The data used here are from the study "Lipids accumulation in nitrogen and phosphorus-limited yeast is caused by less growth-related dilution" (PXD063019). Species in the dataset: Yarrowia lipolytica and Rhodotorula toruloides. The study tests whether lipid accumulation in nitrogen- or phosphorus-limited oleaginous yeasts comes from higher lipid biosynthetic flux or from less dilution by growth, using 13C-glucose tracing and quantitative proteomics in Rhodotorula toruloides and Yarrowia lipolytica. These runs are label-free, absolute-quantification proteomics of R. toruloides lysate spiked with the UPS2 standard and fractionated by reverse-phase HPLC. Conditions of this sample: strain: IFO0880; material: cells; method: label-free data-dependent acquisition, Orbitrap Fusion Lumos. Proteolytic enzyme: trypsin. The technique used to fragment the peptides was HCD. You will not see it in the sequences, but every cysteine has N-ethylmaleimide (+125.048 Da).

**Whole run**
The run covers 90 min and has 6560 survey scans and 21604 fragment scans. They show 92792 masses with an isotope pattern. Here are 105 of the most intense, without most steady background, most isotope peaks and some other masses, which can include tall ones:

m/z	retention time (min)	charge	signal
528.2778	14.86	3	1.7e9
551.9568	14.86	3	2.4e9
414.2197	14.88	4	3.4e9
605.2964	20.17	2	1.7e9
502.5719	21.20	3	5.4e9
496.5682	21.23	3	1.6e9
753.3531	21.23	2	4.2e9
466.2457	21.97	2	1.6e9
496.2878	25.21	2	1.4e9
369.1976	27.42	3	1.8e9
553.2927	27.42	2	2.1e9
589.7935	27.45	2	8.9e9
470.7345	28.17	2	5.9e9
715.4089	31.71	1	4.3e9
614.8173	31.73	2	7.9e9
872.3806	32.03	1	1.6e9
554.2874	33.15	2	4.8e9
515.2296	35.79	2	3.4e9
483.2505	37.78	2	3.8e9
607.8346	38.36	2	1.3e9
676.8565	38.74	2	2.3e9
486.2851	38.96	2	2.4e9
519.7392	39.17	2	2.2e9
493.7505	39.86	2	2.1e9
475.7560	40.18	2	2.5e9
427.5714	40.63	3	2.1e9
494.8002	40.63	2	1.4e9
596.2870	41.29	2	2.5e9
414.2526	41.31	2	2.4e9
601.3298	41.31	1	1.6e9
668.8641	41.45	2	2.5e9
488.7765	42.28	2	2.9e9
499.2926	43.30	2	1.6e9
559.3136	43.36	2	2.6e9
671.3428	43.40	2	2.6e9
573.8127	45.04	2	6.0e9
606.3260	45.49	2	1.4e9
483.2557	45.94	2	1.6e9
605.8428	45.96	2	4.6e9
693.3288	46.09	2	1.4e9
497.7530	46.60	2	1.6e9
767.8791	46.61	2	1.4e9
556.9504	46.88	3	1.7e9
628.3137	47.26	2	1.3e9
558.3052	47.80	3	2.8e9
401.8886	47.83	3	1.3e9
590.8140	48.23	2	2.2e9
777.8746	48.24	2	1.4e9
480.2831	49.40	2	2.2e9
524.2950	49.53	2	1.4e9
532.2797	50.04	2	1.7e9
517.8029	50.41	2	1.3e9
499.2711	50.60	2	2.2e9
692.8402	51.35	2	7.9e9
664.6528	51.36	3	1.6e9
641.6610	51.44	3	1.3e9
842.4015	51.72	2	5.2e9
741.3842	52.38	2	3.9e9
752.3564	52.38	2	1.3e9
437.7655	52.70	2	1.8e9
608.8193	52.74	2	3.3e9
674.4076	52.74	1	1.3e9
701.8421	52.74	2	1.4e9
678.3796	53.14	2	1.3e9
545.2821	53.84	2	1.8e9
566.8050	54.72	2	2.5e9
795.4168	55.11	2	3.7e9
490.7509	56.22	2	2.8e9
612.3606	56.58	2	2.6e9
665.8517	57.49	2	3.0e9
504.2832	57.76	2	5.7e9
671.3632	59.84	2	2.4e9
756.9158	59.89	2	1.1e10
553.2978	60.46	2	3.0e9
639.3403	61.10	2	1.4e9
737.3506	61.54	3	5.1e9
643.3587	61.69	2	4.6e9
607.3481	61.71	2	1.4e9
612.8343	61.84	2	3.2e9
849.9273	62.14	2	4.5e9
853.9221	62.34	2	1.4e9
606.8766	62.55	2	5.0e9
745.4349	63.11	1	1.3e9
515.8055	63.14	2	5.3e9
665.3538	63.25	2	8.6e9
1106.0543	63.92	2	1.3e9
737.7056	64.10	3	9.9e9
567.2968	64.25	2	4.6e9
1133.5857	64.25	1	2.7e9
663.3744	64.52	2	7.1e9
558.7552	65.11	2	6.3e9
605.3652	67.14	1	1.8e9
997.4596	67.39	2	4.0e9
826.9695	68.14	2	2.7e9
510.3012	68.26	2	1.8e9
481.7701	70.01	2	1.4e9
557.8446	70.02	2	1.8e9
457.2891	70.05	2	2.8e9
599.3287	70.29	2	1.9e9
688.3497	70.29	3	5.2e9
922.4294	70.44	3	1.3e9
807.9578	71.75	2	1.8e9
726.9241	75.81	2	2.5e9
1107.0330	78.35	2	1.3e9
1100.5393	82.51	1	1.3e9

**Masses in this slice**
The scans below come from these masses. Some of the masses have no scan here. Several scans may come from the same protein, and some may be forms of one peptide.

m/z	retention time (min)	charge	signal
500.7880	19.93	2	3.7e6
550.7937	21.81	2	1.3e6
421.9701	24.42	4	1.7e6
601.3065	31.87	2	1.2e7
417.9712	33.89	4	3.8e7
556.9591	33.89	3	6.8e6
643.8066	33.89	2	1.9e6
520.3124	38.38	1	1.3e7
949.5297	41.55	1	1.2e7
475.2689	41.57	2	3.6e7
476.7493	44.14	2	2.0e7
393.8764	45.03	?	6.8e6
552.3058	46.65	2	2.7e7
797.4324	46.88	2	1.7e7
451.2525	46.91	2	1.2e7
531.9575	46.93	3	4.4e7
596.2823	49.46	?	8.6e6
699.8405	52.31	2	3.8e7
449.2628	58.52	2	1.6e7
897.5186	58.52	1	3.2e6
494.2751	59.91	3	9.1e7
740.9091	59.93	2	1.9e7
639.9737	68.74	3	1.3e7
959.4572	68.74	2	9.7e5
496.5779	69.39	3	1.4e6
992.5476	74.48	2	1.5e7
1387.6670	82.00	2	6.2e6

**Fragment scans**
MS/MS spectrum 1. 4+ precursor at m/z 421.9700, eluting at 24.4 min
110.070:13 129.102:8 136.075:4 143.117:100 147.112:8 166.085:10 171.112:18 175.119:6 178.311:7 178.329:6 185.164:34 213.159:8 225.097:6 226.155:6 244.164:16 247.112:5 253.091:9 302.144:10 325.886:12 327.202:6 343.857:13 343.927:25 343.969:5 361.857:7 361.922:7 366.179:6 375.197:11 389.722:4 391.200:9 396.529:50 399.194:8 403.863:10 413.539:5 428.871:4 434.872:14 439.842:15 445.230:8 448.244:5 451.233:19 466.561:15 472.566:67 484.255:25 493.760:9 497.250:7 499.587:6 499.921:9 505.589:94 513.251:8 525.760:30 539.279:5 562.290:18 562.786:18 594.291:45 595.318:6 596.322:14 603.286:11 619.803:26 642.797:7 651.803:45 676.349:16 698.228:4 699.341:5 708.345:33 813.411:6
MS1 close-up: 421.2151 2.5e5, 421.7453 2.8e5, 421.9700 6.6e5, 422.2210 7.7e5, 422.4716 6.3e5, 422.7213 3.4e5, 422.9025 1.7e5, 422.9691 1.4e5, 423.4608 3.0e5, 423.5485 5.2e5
Leading candidate: GLVLDHGPRHPDM(+15.99)PK
Estimated probability: 0.99
From: T-complex protein 1 subunit zeta (AAT19DRAFT_10046, A0A2T0A1R3)
Identified fragments:
| m/z | ion |
|---|---|
| 110.070 | imm. H |
| 129.102 | y1-H2O |
| 143.117 | a2 |
| 147.112 | y1 |
| 171.112 | b2 |
| 185.164 | LV-CO internal |
| 213.159 | LV internal |
| 225.097 | DH-CO internal |
| 226.155 | y2-H2O |
| 244.164 | y2 |
| 253.091 | DH internal |
| 302.144 | y5++ |
| 327.202 | y3-CH4SO |
| 366.179 | LDH internal |
| 391.200 | y3 |
| 396.529 | y10+++ |
| 434.872 | y11+++ |
| 448.244 | HGPR internal |
| 472.566 | y12+++ |
| 493.760 | y9-CH4SO++ |
| 497.250 | y8++ |
| 505.589 | y13+++ |
| 525.760 | y9++ |
| 539.279 | y5-CH4SO |
| 562.290 | precursor+++ |
| 594.291 | y10++ |
| 603.286 | y5 |
| 619.803 | y11-CH4SO++ |
| 642.797 | y11-H2O++ |
| 651.803 | y11++ |
| 676.349 | y12-CH4SO++ |
| 699.341 | y12-H2O++ |
| 708.345 | y12++ |

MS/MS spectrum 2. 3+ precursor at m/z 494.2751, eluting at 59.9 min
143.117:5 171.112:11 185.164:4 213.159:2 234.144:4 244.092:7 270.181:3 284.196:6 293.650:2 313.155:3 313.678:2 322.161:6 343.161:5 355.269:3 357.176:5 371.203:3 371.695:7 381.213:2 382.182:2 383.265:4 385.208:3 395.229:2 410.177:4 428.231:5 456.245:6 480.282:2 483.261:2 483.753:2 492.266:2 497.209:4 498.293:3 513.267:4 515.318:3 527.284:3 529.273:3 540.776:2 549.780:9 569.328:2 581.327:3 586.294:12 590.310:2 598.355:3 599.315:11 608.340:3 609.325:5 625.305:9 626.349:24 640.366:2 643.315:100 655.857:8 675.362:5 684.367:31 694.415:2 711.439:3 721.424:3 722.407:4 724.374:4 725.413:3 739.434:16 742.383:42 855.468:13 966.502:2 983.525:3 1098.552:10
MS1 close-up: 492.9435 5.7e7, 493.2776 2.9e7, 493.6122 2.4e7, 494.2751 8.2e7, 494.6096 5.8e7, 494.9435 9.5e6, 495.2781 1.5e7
Leading candidate: IGLVDQLVGGTGHSK
Estimated probability: 0.99
From: ATP-dependent RNA helicase (FGENESH: predicted gene_7.208, A0A0K3CH85)
Identified fragments:
| m/z | ion |
|---|---|
| 143.117 | a2 |
| 171.112 | b2 |
| 185.164 | LV-CO internal |
| 213.159 | LV internal |
| 234.144 | y2 |
| 244.092 | DQ internal |
| 270.181 | GLV internal |
| 284.196 | b3 |
| 293.650 | y6++ |
| 313.155 | y7-H2O++ |
| 322.161 | y7++ |
| 343.161 | VDQ internal |
| 355.269 | a4 |
| 357.176 | DQL internal |
| 371.203 | y3 |
| 371.695 | y8++ |
| 383.265 | b4 |
| 385.208 | GLVD internal |
| 456.245 | LVDQ internal |
| 480.282 | b5-H2O |
| 483.261 | y10-H2O++ |
| 483.753 | y10-NH3++ |
| 492.266 | y10++ |
| 498.293 | b5 |
| 529.273 | y5 |
| 540.776 | y11-H2O++ |
| 549.780 | y11++ |
| 586.294 | y6 |
| 590.310 | y12-H2O++ |
| 598.355 | a6 |
| 599.315 | y12++ |
| 608.340 | b6-H2O |
| 609.325 | b6-NH3 |
| 625.305 | y7-H2O |
| 626.349 | b6 |
| 643.315 | y7 |
| 655.857 | y13++ |
| 675.362 | y14-H2O++ |
| 684.367 | y14++ |
| 711.439 | a7 |
| 721.424 | b7-H2O |
| 722.407 | b7-NH3 |
| 724.374 | y8-H2O |
| 739.434 | b7 |
| 742.383 | y8 |
| 855.468 | y9 |
| 966.502 | y10-NH3 |
| 983.525 | y10 |
| 1098.552 | y11 |

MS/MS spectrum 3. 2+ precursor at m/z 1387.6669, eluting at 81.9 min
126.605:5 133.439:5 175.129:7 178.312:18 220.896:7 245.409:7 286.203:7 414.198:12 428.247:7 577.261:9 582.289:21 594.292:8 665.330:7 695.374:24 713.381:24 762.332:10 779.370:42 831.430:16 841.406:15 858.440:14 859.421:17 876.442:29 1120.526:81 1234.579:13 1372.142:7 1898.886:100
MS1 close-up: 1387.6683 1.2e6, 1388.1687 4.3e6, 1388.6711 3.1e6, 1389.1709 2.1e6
Leading candidate: SVLDANLYPPQAAEANPGTDSQFQQL
Estimated probability: 0.60
From: BY PROTMAP: gi|472581270|gb|EMS19014.1| protein phosphatase [Rhodosporidium toruloides NP11] gi|647399928|emb|CDR44912.1| RHTO0S10e03092g1_1 [Rhodosporidium toruloides] (FGENESH: predicted gene_6.273, A0A0K3CG44), if the peptide is right
Identified fragments:
| m/z | ion |
|---|---|
| 414.198 | LDAN internal |
| 582.289 | b6-H2O |
| 695.374 | b7-H2O |
| 713.381 | b7 |
| 858.440 | b8-H2O |
| 859.421 | b8-NH3 |
| 876.442 | b8 |
| 1120.526 | y10 |
| 1234.579 | y11 |
| 1898.886 | y18 |

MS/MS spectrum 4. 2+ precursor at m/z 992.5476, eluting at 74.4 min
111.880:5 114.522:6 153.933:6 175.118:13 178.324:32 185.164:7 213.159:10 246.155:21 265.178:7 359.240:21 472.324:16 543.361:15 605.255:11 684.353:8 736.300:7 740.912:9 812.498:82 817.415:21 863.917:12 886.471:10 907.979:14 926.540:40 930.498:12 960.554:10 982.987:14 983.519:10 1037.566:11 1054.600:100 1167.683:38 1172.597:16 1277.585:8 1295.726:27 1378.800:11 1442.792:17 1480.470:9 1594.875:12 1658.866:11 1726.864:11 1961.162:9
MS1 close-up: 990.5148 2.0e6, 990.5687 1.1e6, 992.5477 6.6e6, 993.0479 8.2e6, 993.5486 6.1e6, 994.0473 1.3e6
Leading candidate: VLLSEM(+15.99)QIQNPTAALIAR
Estimated probability: 0.99
From: T-complex protein 1 subunit zeta (AAT19DRAFT_10046, A0A2T0A1R3)
Identified fragments:
| m/z | ion |
|---|---|
| 175.118 | y1 |
| 185.164 | a2 |
| 213.159 | b2 |
| 246.155 | y2 |
| 359.240 | y3 |
| 472.324 | y4 |
| 543.361 | y5 |
| 812.498 | y8 |
| 817.415 | b7 |
| 886.471 | y16++ |
| 926.540 | y9 |
| 930.498 | b8 |
| 960.554 | precursor-CH4SO++ |
| 1037.566 | y10-NH3 |
| 1054.600 | y10 |
| 1167.683 | y11 |
| 1172.597 | b10 |

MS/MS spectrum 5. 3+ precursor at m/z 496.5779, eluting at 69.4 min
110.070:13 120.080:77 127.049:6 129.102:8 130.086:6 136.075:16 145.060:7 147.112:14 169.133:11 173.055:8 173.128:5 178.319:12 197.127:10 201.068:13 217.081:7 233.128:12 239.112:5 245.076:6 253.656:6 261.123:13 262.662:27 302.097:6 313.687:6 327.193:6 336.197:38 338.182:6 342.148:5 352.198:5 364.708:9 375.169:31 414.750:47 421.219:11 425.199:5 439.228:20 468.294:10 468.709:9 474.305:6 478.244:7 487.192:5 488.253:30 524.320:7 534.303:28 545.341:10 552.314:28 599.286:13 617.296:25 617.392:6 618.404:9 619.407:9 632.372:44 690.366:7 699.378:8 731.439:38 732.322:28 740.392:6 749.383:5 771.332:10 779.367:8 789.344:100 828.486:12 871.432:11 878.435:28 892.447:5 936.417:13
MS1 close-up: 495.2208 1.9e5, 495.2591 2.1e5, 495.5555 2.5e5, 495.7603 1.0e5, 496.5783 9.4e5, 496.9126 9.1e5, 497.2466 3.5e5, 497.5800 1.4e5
Leading candidate: SLHTLFGDELCK
Estimated probability: 0.99
From: Albumin (ALB, P02769, Bos taurus), a common contaminant
Identified fragments:
| m/z | ion |
|---|---|
| 110.070 | imm. H |
| 120.080 | imm. F |
| 129.102 | y1-H2O |
| 130.086 | y1-NH3 |
| 145.060 | GD-CO internal |
| 147.112 | y1 |
| 173.055 | GD internal |
| 173.128 | a2 |
| 217.081 | DE-CO internal |
| 239.112 | HT internal |
| 245.076 | DE internal |
| 302.097 | GDE internal |
| 338.182 | b3 |
| 342.148 | LC internal |
| 352.198 | LHT internal |
| 375.169 | y2 |
| 421.219 | b4-H2O |
| 439.228 | b4 |
| 468.709 | y7++ |
| 488.253 | y3 |
| 524.320 | a5 |
| 534.303 | b5-H2O |
| 552.314 | b5 |
| 599.286 | y4-H2O |
| 617.296 | y4 |
| 699.378 | b6 |
| 732.322 | y5 |
| 771.332 | y6-H2O |
| 789.344 | y6 |
| 871.432 | b8 |
| 936.417 | y7 |

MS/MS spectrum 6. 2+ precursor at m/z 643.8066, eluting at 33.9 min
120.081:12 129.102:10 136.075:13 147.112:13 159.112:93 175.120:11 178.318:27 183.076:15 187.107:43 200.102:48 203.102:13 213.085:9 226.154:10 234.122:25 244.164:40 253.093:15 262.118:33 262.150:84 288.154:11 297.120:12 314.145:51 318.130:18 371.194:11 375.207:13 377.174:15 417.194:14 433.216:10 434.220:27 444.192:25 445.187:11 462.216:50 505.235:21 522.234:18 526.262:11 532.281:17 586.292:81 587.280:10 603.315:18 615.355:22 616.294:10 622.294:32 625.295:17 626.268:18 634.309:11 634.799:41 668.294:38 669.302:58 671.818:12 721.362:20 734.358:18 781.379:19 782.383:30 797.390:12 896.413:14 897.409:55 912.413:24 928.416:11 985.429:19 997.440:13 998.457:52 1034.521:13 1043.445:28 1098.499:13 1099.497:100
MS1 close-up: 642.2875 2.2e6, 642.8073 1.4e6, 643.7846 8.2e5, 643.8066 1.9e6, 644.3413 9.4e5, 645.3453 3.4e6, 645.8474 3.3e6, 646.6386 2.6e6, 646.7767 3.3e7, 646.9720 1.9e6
Leading candidate: DHGPRHPDMPK
Estimated probability: 0.99
From: T-complex protein 1 subunit zeta (AAT19DRAFT_10046, A0A2T0A1R3)
Identified fragments:
| m/z | ion |
|---|---|
| 129.102 | y1-H2O |
| 147.112 | y1 |
| 226.154 | y2-H2O |
| 244.164 | y2 |
| 253.093 | b2 |
| 375.207 | y3 |
| 522.234 | b9++ |
| 586.292 | y10++ |
| 587.280 | y5 |
| 634.799 | precursor-H2O++ |
| 797.390 | b7 |
| 912.413 | b8 |
| 1034.521 | y9 |
| 1043.445 | b9 |

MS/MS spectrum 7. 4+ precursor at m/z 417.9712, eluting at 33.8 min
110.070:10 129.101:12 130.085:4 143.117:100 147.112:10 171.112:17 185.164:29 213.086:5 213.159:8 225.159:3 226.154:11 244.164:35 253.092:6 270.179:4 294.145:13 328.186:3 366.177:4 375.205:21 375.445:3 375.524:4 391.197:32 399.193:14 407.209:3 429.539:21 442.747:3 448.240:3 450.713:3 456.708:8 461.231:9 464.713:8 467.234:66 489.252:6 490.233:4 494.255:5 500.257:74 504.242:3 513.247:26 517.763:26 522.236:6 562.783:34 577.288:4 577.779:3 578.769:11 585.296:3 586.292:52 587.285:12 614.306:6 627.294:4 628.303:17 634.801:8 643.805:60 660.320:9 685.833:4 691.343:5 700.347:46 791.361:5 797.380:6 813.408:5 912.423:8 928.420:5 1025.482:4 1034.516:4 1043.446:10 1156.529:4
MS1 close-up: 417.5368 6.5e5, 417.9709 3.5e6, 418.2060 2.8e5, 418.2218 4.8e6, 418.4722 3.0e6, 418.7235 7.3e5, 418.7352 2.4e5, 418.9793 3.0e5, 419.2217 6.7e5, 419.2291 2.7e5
Compared with scan 1, the neutral mass is about 16.00 Da lighter. Recurring here: that scan's b2, y1 and y2. Moved by the same mass, divided by the ion's charge: that scan's y3 to 375.205, y5 to 587.285, y5++ to 294.145, y8++ to 489.252, y9++ to 517.763.
Leading candidate: GLVLDHGPRHPDMPK
Estimated probability: 0.99
From: T-complex protein 1 subunit zeta (AAT19DRAFT_10046, A0A2T0A1R3)
Identified fragments:
| m/z | ion |
|---|---|
| 110.070 | imm. H |
| 129.101 | y1-H2O |
| 130.085 | y1-NH3 |
| 143.117 | a2 |
| 147.112 | y1 |
| 171.112 | b2 |
| 185.164 | LV-CO internal |
| 213.086 | PD internal |
| 213.159 | LV internal |
| 226.154 | y2-H2O |
| 244.164 | y2 |
| 253.092 | DH internal |
| 270.179 | b3 |
| 294.145 | y5++ |
| 328.186 | VLD internal |
| 366.177 | LDH internal |
| 375.205 | y3 |
| 375.445 | y13++++ |
| 391.197 | y10+++ |
| 429.539 | y11+++ |
| 448.240 | HGPR internal |
| 467.234 | y12+++ |
| 489.252 | y8++ |
| 490.233 | y4 |
| 500.257 | y13+++ |
| 517.763 | y9++ |
| 577.288 | y10-H2O++ |
| 577.779 | y10-NH3++ |
| 586.292 | y10++ |
| 587.285 | y5 |
| 634.801 | y11-H2O++ |
| 643.805 | y11++ |
| 691.343 | y12-H2O++ |
| 700.347 | y12++ |
| 1034.516 | y9 |

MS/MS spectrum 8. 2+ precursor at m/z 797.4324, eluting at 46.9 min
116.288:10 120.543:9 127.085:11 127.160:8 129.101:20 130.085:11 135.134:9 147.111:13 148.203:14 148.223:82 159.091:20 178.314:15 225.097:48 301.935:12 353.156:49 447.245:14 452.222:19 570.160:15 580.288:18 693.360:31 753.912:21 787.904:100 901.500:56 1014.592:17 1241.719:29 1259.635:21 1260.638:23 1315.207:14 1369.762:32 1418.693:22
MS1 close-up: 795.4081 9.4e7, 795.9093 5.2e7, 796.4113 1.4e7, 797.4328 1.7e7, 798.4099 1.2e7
Leading candidate: SHQVQLPVGETSLAK
Estimated probability: 0.99
From: BY PROTMAP: gi|472582658|gb|EMS20336.1| 3-methyl-2-oxobutanoate hydroxymethyltransferase [Rhodosporidium toruloides NP11] gi|647399021|emb|CDR43385.1| RHTO0S08e01156g1_1 [Rhodosporidium toruloides] (FGENESH: predicted gene_5.303, A0A0K3CEB1)
Identified fragments:
| m/z | ion |
|---|---|
| 129.101 | y1-H2O |
| 130.085 | y1-NH3 |
| 147.111 | y1 |
| 225.097 | b2 |
| 353.156 | b3 |
| 452.222 | b4 |
| 580.288 | b5 |
| 693.360 | b6 |
| 753.912 | y14++ |
| 901.500 | y9 |
| 1014.592 | y10 |
| 1241.719 | y12 |
| 1369.762 | y13 |

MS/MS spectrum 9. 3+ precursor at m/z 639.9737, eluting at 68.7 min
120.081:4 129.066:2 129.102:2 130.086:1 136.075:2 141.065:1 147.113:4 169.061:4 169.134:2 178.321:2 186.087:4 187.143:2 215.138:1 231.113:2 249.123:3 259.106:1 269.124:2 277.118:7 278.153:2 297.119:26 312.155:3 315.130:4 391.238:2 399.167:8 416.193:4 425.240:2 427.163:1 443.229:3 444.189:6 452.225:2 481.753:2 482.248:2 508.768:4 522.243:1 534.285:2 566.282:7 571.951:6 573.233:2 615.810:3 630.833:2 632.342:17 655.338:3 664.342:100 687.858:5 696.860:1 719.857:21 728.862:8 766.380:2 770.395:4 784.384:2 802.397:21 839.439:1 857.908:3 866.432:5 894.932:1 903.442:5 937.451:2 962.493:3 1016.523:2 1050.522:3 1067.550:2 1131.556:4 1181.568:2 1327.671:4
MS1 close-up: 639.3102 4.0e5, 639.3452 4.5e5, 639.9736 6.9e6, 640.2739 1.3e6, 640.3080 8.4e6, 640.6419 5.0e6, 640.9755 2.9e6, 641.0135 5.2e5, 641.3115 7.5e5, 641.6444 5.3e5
Leading candidate: EGQFEPVDLHM(+15.99)VELMK
Estimated probability: 0.99
From: T-complex protein 1 subunit zeta (AAT19DRAFT_10046, A0A2T0A1R3)
Identified fragments:
| m/z | ion |
|---|---|
| 120.081 | imm. F |
| 129.102 | y1-H2O |
| 130.086 | y1-NH3 |
| 147.113 | y1 |
| 169.061 | b2-H2O |
| 186.087 | GQ internal |
| 249.123 | FE-CO internal |
| 259.106 | FE-H2O internal |
| 277.118 | FE internal |
| 278.153 | y2 |
| 297.119 | b3-H2O |
| 312.155 | PVD internal |
| 315.130 | b3 |
| 391.238 | y3 |
| 425.240 | PVDL internal |
| 444.189 | b4-H2O |
| 452.225 | y7++ |
| 508.768 | y8++ |
| 534.285 | y9-CH4SO++ |
| 566.282 | y9++ |
| 573.233 | b5-H2O |
| 615.810 | y10++ |
| 632.342 | y11-CH4SO++ |
| 655.338 | y11-H2O++ |
| 664.342 | y11++ |
| 696.860 | y12-CH4SO++ |
| 719.857 | y12-H2O++ |
| 728.862 | y12++ |
| 766.380 | y6 |
| 770.395 | y13-CH4SO++ |
| 802.397 | y13++ |
| 839.439 | y7-CH4SO |
| 857.908 | y14-NH3++ |
| 866.432 | y14++ |
| 894.932 | y15++ |
| 903.442 | y7 |
| 1016.523 | y8 |
| 1067.550 | y9-CH4SO |
| 1131.556 | y9 |
| 1327.671 | y11 |

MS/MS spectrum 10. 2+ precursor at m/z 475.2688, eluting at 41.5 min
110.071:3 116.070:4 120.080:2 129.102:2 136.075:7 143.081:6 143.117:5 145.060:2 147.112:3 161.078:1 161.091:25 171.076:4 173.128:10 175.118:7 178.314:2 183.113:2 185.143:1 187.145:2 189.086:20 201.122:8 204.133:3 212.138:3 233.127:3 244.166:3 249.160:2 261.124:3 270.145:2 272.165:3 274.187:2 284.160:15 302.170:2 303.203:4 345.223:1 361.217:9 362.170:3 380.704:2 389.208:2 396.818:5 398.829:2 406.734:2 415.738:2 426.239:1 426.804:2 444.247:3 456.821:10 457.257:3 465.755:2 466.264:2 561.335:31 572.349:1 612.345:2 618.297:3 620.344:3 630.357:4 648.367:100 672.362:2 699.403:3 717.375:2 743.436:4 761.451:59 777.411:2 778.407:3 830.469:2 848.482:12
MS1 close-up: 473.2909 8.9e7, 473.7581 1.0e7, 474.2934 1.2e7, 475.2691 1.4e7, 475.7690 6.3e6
Leading candidate: TSLSSLSVR
Estimated probability: 0.99
From: ATP-dependent RNA helicase (FGENESH: predicted gene_7.208, A0A0K3CH85)
Identified fragments:
| m/z | ion |
|---|---|
| 161.091 | a2 |
| 171.076 | b2-H2O |
| 173.128 | SL-CO internal |
| 175.118 | y1 |
| 183.113 | SL-H2O internal |
| 189.086 | b2 |
| 201.122 | SL internal |
| 272.165 | y5-H2O++ |
| 274.187 | y2 |
| 284.160 | b3-H2O |
| 302.170 | b3 |
| 361.217 | y3 |
| 389.208 | b4 |
| 415.738 | y8-H2O++ |
| 466.264 | precursor-H2O++ |
| 561.335 | y5 |
| 630.357 | y6-H2O |
| 648.367 | y6 |
| 743.436 | y7-H2O |
| 761.451 | y7 |
| 830.469 | y8-H2O |
| 848.482 | y8 |

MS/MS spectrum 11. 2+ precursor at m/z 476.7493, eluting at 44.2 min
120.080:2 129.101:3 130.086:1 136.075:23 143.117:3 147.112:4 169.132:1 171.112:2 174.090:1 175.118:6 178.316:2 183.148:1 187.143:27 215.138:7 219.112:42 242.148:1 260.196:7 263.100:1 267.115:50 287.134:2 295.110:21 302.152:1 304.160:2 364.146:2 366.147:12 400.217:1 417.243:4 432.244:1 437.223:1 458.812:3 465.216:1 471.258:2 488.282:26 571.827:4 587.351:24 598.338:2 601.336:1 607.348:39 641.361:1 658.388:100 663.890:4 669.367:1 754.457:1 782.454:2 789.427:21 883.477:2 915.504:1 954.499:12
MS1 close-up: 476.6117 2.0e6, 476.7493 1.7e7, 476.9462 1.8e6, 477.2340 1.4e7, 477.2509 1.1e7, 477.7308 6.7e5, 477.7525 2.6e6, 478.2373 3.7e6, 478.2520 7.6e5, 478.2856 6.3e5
Leading candidate: YMAVALER
Estimated probability: 0.99
From: Lactonase, 7-bladed beta-propeller-domain containing protein (FGENESH: predicted gene_5.337, A0A0K3CI89)
Identified fragments:
| m/z | ion |
|---|---|
| 136.075 | imm. Y |
| 143.117 | AV-CO internal |
| 171.112 | AV internal |
| 175.118 | y1 |
| 242.148 | AVA internal |
| 267.115 | a2 |
| 287.134 | y2-NH3 |
| 295.110 | b2 |
| 302.152 | MAV internal |
| 304.160 | y2 |
| 366.147 | b3 |
| 400.217 | y3-NH3 |
| 417.243 | y3 |
| 437.223 | a4 |
| 465.216 | b4 |
| 471.258 | y4-NH3 |
| 488.282 | y4 |
| 587.351 | y5 |
| 641.361 | y6-NH3 |
| 658.388 | y6 |
| 789.427 | y7 |

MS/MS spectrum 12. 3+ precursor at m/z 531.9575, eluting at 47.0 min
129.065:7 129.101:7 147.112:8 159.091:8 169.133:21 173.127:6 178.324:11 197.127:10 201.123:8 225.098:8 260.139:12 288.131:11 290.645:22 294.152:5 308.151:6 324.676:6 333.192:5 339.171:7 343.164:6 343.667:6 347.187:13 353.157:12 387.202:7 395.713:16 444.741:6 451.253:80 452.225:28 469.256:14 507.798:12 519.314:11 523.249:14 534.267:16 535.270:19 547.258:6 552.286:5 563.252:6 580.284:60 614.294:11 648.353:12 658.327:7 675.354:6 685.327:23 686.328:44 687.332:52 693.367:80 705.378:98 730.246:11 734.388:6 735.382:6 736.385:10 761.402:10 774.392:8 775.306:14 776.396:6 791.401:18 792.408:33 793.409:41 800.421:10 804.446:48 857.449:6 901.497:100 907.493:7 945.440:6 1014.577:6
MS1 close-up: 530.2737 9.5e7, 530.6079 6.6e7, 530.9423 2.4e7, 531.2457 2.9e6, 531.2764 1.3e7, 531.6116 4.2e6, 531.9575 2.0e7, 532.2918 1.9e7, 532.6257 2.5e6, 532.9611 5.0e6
The same neutral mass as scan 8, at another charge and at about the same time. Shared peaks include scan 8's b2, b3, b4, b5, b6, y1, y9 and y10.
Leading candidate: SHQVQLPVGETSLAK
Estimated probability: 0.99
From: BY PROTMAP: gi|472582658|gb|EMS20336.1| 3-methyl-2-oxobutanoate hydroxymethyltransferase [Rhodosporidium toruloides NP11] gi|647399021|emb|CDR43385.1| RHTO0S08e01156g1_1 [Rhodosporidium toruloides] (FGENESH: predicted gene_5.303, A0A0K3CEB1)
Identified fragments:
| m/z | ion |
|---|---|
| 129.101 | y1-H2O |
| 147.112 | y1 |
| 169.133 | PV-CO internal |
| 197.127 | PV internal |
| 201.123 | y2-NH3 |
| 225.098 | b2 |
| 290.645 | b5++ |
| 347.187 | b6++ |
| 353.157 | b3 |
| 387.202 | b7-NH3++ |
| 395.713 | b7++ |
| 451.253 | y9++ |
| 452.225 | b4 |
| 507.798 | y10++ |
| 519.314 | y5 |
| 552.286 | a5 |
| 563.252 | b5-NH3 |
| 580.284 | b5 |
| 648.353 | y6 |
| 675.354 | b6-H2O |
| 693.367 | b6 |
| 705.378 | y7 |
| 804.446 | y8 |
| 901.497 | y9 |
| 1014.577 | y10 |

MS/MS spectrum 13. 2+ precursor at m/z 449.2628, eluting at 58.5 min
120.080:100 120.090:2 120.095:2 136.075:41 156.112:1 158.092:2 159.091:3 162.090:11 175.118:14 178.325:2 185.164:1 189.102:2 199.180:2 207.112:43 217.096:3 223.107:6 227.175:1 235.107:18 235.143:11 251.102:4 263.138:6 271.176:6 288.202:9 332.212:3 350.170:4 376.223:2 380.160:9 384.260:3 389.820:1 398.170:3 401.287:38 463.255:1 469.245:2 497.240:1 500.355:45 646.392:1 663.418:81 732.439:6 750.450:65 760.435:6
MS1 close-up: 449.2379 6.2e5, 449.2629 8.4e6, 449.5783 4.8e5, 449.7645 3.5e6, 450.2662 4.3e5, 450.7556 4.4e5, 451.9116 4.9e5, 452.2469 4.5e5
Leading candidate: FSYVIIR
Estimated probability: 0.99
From: BY PROTMAP: gi|472582658|gb|EMS20336.1| 3-methyl-2-oxobutanoate hydroxymethyltransferase [Rhodosporidium toruloides NP11] gi|647399021|emb|CDR43385.1| RHTO0S08e01156g1_1 [Rhodosporidium toruloides] (FGENESH: predicted gene_5.303, A0A0K3CEB1)
Identified fragments:
| m/z | ion |
|---|---|
| 120.080 | imm. F |
| 136.075 | imm. Y |
| 158.092 | y1-NH3 |
| 175.118 | y1 |
| 199.180 | II-CO internal |
| 207.112 | a2 |
| 217.096 | b2-H2O |
| 223.107 | SY-CO internal |
| 227.175 | II internal |
| 235.107 | b2 |
| 235.143 | YV-CO internal |
| 251.102 | SY internal |
| 263.138 | YV internal |
| 271.176 | y2-NH3 |
| 288.202 | y2 |
| 332.212 | y5++ |
| 350.170 | SYV internal |
| 376.223 | YVI internal |
| 380.160 | b3-H2O |
| 384.260 | y3-NH3 |
| 398.170 | b3 |
| 401.287 | y3 |
| 463.255 | SYVI internal |
| 469.245 | a4 |
| 497.240 | b4 |
| 500.355 | y4 |
| 646.392 | y5-NH3 |
| 663.418 | y5 |
| 732.439 | y6-H2O |
| 750.450 | y6 |

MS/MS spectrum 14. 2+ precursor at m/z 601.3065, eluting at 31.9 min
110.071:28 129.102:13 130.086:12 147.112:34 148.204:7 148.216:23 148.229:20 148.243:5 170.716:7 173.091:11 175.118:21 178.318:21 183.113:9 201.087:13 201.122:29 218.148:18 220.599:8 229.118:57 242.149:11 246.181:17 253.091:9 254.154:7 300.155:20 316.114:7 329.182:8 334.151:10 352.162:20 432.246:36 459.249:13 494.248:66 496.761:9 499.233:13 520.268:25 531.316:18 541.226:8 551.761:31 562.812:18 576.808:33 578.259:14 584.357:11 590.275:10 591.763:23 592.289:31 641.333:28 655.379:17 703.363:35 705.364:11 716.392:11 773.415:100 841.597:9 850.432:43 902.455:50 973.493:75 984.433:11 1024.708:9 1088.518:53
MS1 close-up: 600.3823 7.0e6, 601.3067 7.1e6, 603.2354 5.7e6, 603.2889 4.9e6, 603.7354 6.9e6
Leading candidate: LDAEGNAVGEVK
Estimated probability: 0.99
From: T-complex protein 1 subunit zeta (AAT19DRAFT_10046, A0A2T0A1R3)
Identified fragments:
| m/z | ion |
|---|---|
| 129.102 | y1-H2O |
| 130.086 | y1-NH3 |
| 147.112 | y1 |
| 173.091 | AE-CO internal |
| 201.087 | AE internal |
| 201.122 | a2 |
| 229.118 | b2 |
| 246.181 | y2 |
| 300.155 | b3 |
| 316.114 | DAE internal |
| 432.246 | y4 |
| 531.316 | y5 |
| 716.392 | y7 |
| 773.415 | y8 |
| 902.455 | y9 |
| 973.493 | y10 |
| 1088.518 | y11 |
Looks chimeric with: VDHFLENEAK, charge 2, m/z 601.30; its peaks: y2 218.148, b3 352.162, b4 499.233, y5 590.275, y6 703.363, y7 850.432

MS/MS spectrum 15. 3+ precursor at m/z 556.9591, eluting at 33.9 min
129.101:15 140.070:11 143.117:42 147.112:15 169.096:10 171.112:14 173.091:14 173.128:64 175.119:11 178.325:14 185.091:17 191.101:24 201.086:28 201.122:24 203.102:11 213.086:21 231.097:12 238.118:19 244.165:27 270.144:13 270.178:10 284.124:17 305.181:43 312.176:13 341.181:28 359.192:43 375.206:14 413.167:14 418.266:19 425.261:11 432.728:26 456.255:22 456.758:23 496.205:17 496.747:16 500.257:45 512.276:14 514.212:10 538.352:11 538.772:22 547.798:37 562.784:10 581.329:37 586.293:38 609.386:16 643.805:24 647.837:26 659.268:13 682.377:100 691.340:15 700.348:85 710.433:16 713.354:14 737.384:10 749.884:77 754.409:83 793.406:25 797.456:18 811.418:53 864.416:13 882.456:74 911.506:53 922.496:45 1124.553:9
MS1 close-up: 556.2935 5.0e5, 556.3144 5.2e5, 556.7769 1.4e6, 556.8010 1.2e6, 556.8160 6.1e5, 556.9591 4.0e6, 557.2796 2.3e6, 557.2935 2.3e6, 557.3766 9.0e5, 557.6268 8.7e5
The same neutral mass as scan 7, at another charge and at about the same time. The peaks in common include scan 7's b3, y1, y2, y3, y10++, y11++, y12++ and y13+++.
Leading candidate: GLVLDHGPRHPDMPK
Estimated probability: 0.99
From: T-complex protein 1 subunit zeta (AAT19DRAFT_10046, A0A2T0A1R3)
Identified fragments:
| m/z | ion |
|---|---|
| 129.101 | y1-H2O |
| 143.117 | a2 |
| 147.112 | y1 |
| 171.112 | b2 |
| 244.165 | y2 |
| 270.178 | b3 |
| 375.206 | y3 |
| 500.257 | y13+++ |
| 586.293 | y10++ |
| 643.805 | y11++ |
| 647.837 | b12++ |
| 691.340 | y12-H2O++ |
| 700.348 | y12++ |
| 713.354 | b13++ |
| 749.884 | y13++ |

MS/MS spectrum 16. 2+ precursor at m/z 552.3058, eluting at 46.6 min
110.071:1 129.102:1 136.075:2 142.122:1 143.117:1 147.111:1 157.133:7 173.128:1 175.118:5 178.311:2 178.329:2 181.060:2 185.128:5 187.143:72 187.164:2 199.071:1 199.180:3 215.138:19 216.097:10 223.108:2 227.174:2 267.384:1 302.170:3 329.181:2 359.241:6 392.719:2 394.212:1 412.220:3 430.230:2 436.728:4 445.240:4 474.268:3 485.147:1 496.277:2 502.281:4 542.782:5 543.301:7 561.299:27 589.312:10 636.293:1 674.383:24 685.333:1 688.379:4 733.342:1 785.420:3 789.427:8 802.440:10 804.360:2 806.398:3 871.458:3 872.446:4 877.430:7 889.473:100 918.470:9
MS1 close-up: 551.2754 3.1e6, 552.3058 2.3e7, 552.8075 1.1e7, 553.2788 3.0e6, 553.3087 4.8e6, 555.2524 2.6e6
Leading candidate: TISQISDAIR
Estimated probability: 0.99
From: T-complex protein 1 subunit zeta (AAT19DRAFT_10046, A0A2T0A1R3)
Identified fragments:
| m/z | ion |
|---|---|
| 157.133 | AI-CO internal |
| 175.118 | y1 |
| 185.128 | AI internal |
| 187.143 | a2 |
| 215.138 | b2 |
| 216.097 | SQ internal |
| 302.170 | b3 |
| 329.181 | y6-NH3++ |
| 359.241 | y3 |
| 392.719 | y7-H2O++ |
| 412.220 | b4-H2O |
| 430.230 | b4 |
| 436.728 | y8-NH3++ |
| 445.240 | y8++ |
| 474.268 | y4 |
| 543.301 | precursor-H2O++ |
| 561.299 | y5 |
| 674.383 | y6 |
| 785.420 | y7-NH3 |
| 802.440 | y7 |
| 871.458 | y8-H2O |
| 872.446 | y8-NH3 |
| 889.473 | y8 |

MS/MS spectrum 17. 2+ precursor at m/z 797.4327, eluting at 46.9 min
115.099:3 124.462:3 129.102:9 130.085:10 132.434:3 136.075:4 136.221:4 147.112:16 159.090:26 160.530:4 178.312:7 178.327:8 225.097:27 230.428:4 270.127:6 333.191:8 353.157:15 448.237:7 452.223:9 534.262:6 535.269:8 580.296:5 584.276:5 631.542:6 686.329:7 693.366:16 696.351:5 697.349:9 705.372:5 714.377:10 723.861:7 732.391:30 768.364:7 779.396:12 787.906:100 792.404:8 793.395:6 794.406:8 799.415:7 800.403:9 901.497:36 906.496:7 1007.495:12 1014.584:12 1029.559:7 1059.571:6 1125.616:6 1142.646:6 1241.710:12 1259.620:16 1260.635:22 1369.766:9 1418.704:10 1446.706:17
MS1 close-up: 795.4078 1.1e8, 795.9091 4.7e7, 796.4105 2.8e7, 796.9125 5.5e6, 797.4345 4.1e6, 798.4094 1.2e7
The same neutral mass as scan 12, at another charge and at about the same time. Recurring here: scan 12's b2, b3, b4, b6, y1, y7, y9 and y10.
Leading candidate: SHQVQLPVGETSLAK
Estimated probability: 0.99
From: BY PROTMAP: gi|472582658|gb|EMS20336.1| 3-methyl-2-oxobutanoate hydroxymethyltransferase [Rhodosporidium toruloides NP11] gi|647399021|emb|CDR43385.1| RHTO0S08e01156g1_1 [Rhodosporidium toruloides] (FGENESH: predicted gene_5.303, A0A0K3CEB1)
Identified fragments:
| m/z | ion |
|---|---|
| 129.102 | y1-H2O |
| 130.085 | y1-NH3 |
| 147.112 | y1 |
| 225.097 | b2 |
| 353.157 | b3 |
| 452.223 | b4 |
| 580.296 | b11-NH3++ |
| 693.366 | b6 |
| 705.372 | y7 |
| 901.497 | y9 |
| 1014.584 | y10 |
| 1125.616 | y11-NH3 |
| 1142.646 | y11 |
| 1241.710 | y12 |
| 1369.766 | y13 |

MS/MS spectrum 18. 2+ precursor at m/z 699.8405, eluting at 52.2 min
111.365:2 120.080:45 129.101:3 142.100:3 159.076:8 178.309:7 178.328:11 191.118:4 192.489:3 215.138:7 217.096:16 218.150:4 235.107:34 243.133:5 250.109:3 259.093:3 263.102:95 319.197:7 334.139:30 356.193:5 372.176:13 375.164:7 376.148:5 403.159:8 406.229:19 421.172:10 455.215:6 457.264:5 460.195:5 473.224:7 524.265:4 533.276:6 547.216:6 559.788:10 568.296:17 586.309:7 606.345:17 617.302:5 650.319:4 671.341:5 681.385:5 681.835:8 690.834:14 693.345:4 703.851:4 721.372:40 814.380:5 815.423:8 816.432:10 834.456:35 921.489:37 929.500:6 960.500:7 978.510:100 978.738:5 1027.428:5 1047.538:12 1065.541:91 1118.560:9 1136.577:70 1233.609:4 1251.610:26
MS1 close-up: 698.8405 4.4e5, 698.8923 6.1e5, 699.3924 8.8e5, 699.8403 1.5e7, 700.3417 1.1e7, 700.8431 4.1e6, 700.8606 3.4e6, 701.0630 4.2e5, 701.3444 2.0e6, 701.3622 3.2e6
Leading candidate: FDASGSLDSLSTAK
Estimated probability: 0.99
From: Lactonase, 7-bladed beta-propeller-domain containing protein (FGENESH: predicted gene_5.337, A0A0K3CI89)
Identified fragments:
| m/z | ion |
|---|---|
| 120.080 | imm. F |
| 129.101 | y1-H2O |
| 159.076 | AS internal |
| 218.150 | y2 |
| 235.107 | a2 |
| 263.102 | b2 |
| 319.197 | y3 |
| 334.139 | b3 |
| 403.159 | b4-H2O |
| 406.229 | y4 |
| 421.172 | b4 |
| 524.265 | y11-H2O++ |
| 533.276 | y11++ |
| 547.216 | b6-H2O |
| 559.788 | y12-H2O++ |
| 606.345 | y6 |
| 617.302 | y13-H2O++ |
| 690.834 | precursor-H2O++ |
| 721.372 | y7 |
| 834.456 | y8 |
| 921.489 | y9 |
| 960.500 | y10-H2O |
| 978.510 | y10 |
| 1047.538 | y11-H2O |
| 1065.541 | y11 |
| 1118.560 | y12-H2O |
| 1136.577 | y12 |
| 1251.610 | y13 |

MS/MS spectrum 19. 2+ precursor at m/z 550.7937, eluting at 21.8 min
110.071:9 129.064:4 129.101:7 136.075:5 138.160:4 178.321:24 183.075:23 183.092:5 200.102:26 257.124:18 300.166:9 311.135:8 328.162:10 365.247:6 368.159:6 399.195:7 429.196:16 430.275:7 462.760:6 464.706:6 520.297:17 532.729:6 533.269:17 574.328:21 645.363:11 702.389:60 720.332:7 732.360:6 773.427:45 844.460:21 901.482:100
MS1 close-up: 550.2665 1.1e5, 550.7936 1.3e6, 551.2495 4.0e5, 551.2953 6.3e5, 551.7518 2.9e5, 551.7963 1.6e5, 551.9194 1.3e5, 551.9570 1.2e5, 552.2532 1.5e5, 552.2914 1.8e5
Leading candidate: AQGAAGAGSLAAR
Estimated probability: 0.99
From: RRM domain-containing protein (AAT19DRAFT_16471, A0A2T0A3G0)
Identified fragments:
| m/z | ion |
|---|---|
| 129.064 | GA internal |
| 183.075 | b2-NH3 |
| 200.102 | b2 |
| 257.124 | b3 |
| 300.166 | y3-NH3 |
| 311.135 | b4-NH3 |
| 328.162 | b4 |
| 399.195 | b5 |
| 430.275 | y4 |
| 574.328 | y6 |
| 645.363 | y7 |
| 702.389 | y8 |
| 773.427 | y9 |
| 844.460 | y10 |
| 901.482 | y11 |

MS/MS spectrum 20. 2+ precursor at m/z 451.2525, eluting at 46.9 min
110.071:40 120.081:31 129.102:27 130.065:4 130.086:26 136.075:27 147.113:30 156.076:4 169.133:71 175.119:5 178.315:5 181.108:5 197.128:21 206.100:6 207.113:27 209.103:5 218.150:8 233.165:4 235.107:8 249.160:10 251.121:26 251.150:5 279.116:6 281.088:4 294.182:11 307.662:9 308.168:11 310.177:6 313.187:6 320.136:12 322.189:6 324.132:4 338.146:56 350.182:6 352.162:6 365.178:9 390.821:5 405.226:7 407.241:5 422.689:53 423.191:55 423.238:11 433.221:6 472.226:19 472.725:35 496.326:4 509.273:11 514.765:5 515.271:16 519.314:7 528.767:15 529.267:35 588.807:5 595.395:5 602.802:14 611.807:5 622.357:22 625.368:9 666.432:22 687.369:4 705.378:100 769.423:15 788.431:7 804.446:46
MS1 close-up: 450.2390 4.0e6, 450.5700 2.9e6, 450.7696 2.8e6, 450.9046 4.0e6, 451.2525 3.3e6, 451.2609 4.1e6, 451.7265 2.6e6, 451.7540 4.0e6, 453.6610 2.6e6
Against scan 12, this peptide measures about 692.36 Da lighter. The two peak together, so the shorter may have broken off the longer in the ion source. Recurring here: that scan's y1, y5, y7 and y8.
Leading candidate: PVGETSLAK
Estimated probability: 0.99
From: BY PROTMAP: gi|472582658|gb|EMS20336.1| 3-methyl-2-oxobutanoate hydroxymethyltransferase [Rhodosporidium toruloides NP11] gi|647399021|emb|CDR43385.1| RHTO0S08e01156g1_1 [Rhodosporidium toruloides] (FGENESH: predicted gene_5.303, A0A0K3CEB1)
Identified fragments:
| m/z | ion |
|---|---|
| 129.102 | y1-H2O |
| 130.086 | y1-NH3 |
| 147.113 | y1 |
| 169.133 | a2 |
| 197.128 | b2 |
| 218.150 | y2 |
| 365.178 | b4-H2O |
| 519.314 | y5 |
| 687.369 | y7-H2O |
| 705.378 | y7 |
| 804.446 | y8 |

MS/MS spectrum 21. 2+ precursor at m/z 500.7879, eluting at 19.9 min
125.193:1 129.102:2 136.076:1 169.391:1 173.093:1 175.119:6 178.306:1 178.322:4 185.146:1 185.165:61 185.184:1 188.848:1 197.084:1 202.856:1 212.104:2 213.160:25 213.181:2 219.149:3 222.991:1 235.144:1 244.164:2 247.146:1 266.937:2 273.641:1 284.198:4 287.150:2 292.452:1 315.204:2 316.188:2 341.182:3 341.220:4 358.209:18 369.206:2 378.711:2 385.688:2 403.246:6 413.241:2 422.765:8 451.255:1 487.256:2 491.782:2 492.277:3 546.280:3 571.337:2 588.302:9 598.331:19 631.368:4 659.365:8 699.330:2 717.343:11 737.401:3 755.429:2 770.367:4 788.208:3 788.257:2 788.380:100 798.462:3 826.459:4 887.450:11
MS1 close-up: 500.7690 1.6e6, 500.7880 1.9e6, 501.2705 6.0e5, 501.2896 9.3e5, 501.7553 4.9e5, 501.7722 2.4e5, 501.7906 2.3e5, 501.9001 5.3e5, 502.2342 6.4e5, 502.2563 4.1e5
Leading candidate: VFRPAPSAR
Estimated probability: 0.75
From: Sodium/calcium exchanger protein-domain containing protein (AAT19DRAFT_8592, A0A2T0AHQ4), if the peptide is right
Identified fragments:
| m/z | ion |
|---|---|
| 175.119 | y1 |
| 219.149 | a2 |
| 247.146 | b2 |
| 369.206 | b7-H2O++ |
| 403.246 | b3 |
| 451.255 | y8++ |
| 491.782 | precursor-H2O++ |
| 492.277 | precursor-NH3++ |
| 571.337 | b5 |
| 598.331 | y6 |
| 755.429 | b7 |
| 798.462 | a8 |
| 826.459 | b8 |

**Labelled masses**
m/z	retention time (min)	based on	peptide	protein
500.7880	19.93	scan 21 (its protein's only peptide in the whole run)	VFRPAPSAR (uncertain)	Sodium/calcium exchanger protein-domain containing protein (A0A2T0AHQ4), if the peptide is right (rests on one peptide)
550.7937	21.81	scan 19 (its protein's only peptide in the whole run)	AQGAAGAGSLAAR	RRM domain-containing protein (A0A2T0A3G0) (rests on one peptide)
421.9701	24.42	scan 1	GLVLDHGPRHPDM(+15.99)PK	T-complex protein 1 subunit zeta (A0A2T0A1R3)
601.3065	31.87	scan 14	LDAEGNAVGEVK	T-complex protein 1 subunit zeta (A0A2T0A1R3)
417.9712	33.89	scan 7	GLVLDHGPRHPDMPK	T-complex protein 1 subunit zeta (A0A2T0A1R3)
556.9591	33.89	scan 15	GLVLDHGPRHPDMPK	T-complex protein 1 subunit zeta (A0A2T0A1R3)
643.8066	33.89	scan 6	DHGPRHPDMPK	T-complex protein 1 subunit zeta (A0A2T0A1R3)
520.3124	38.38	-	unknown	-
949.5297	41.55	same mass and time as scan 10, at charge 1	TSLSSLSVR	ATP-dependent RNA helicase (A0A0K3CH85)
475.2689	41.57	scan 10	TSLSSLSVR	ATP-dependent RNA helicase (A0A0K3CH85)
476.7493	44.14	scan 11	YMAVALER	Lactonase, 7-bladed beta-propeller-domain containing protein (A0A0K3CI89)
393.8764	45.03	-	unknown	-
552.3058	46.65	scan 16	TISQISDAIR	T-complex protein 1 subunit zeta (A0A2T0A1R3)
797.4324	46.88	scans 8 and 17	SHQVQLPVGETSLAK	BY PROTMAP: gi|472582658|gb|EMS20336.1| 3-methyl-2-oxobutanoate hydroxymethyltransferase [Rhodosporidium toruloides NP11] gi|647399021|emb|CDR43385.1| RHTO0S08e01156g1_1 [Rhodosporidium toruloides] (A0A0K3CEB1)
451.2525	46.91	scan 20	PVGETSLAK	BY PROTMAP: gi|472582658|gb|EMS20336.1| 3-methyl-2-oxobutanoate hydroxymethyltransferase [Rhodosporidium toruloides NP11] gi|647399021|emb|CDR43385.1| RHTO0S08e01156g1_1 [Rhodosporidium toruloides] (A0A0K3CEB1)
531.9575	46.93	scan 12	SHQVQLPVGETSLAK	BY PROTMAP: gi|472582658|gb|EMS20336.1| 3-methyl-2-oxobutanoate hydroxymethyltransferase [Rhodosporidium toruloides NP11] gi|647399021|emb|CDR43385.1| RHTO0S08e01156g1_1 [Rhodosporidium toruloides] (A0A0K3CEB1)
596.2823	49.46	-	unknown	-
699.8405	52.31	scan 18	FDASGSLDSLSTAK	Lactonase, 7-bladed beta-propeller-domain containing protein (A0A0K3CI89)
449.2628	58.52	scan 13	FSYVIIR	BY PROTMAP: gi|472582658|gb|EMS20336.1| 3-methyl-2-oxobutanoate hydroxymethyltransferase [Rhodosporidium toruloides NP11] gi|647399021|emb|CDR43385.1| RHTO0S08e01156g1_1 [Rhodosporidium toruloides] (A0A0K3CEB1)
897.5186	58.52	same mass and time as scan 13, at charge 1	FSYVIIR	BY PROTMAP: gi|472582658|gb|EMS20336.1| 3-methyl-2-oxobutanoate hydroxymethyltransferase [Rhodosporidium toruloides NP11] gi|647399021|emb|CDR43385.1| RHTO0S08e01156g1_1 [Rhodosporidium toruloides] (A0A0K3CEB1)
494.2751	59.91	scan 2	IGLVDQLVGGTGHSK	ATP-dependent RNA helicase (A0A0K3CH85)
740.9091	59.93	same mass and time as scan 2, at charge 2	IGLVDQLVGGTGHSK	ATP-dependent RNA helicase (A0A0K3CH85)
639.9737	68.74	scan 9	EGQFEPVDLHM(+15.99)VELMK	T-complex protein 1 subunit zeta (A0A2T0A1R3)
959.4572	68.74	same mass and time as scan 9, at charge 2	EGQFEPVDLHM(+15.99)VELMK	T-complex protein 1 subunit zeta (A0A2T0A1R3)
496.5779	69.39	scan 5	SLHTLFGDELCK	ALB of Bos taurus, a contaminant
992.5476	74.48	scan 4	VLLSEM(+15.99)QIQNPTAALIAR	T-complex protein 1 subunit zeta (A0A2T0A1R3)
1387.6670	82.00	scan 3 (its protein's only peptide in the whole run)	SVLDANLYPPQAAEANPGTDSQFQQL (uncertain)	BY PROTMAP: gi|472581270|gb|EMS19014.1| protein phosphatase [Rhodosporidium toruloides NP11] gi|647399928|emb|CDR44912.1| RHTO0S10e03092g1_1 [Rhodosporidium toruloides] (A0A0K3CG44), if the peptide is right (rests on one peptide)

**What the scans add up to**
- Scans 1, 4, 6, 7, 9, 14, 15 and 16: 6 peptides of T-complex protein 1 subunit zeta (AAT19DRAFT_10046, A0A2T0A1R3). These scans cover residues 63-80, 198-213, 227-241, 304-315 and 411-420 of its 568 residues.
- Scans 2 and 10: 2 peptides of ATP-dependent RNA helicase (FGENESH: predicted gene_7.208, A0A0K3CH85). These scans cover residues 349-357 and 819-833 of its 871 residues.
- Scans 8, 12, 13, 17 and 20: 3 peptides of BY PROTMAP: gi|472582658|gb|EMS20336.1| 3-methyl-2-oxobutanoate hydroxymethyltransferase [Rhodosporidium toruloides NP11] gi|647399021|emb|CDR43385.1| RHTO0S08e01156g1_1 [Rhodosporidium toruloides] (FGENESH: predicted gene_5.303, A0A0K3CEB1). These scans cover residues 241-255 and 429-435 of its 688 residues.
- Scans 11 and 18: 2 peptides of Lactonase, 7-bladed beta-propeller-domain containing protein (FGENESH: predicted gene_5.337, A0A0K3CI89). These scans cover residues 68-81 and 332-339 of its 375 residues.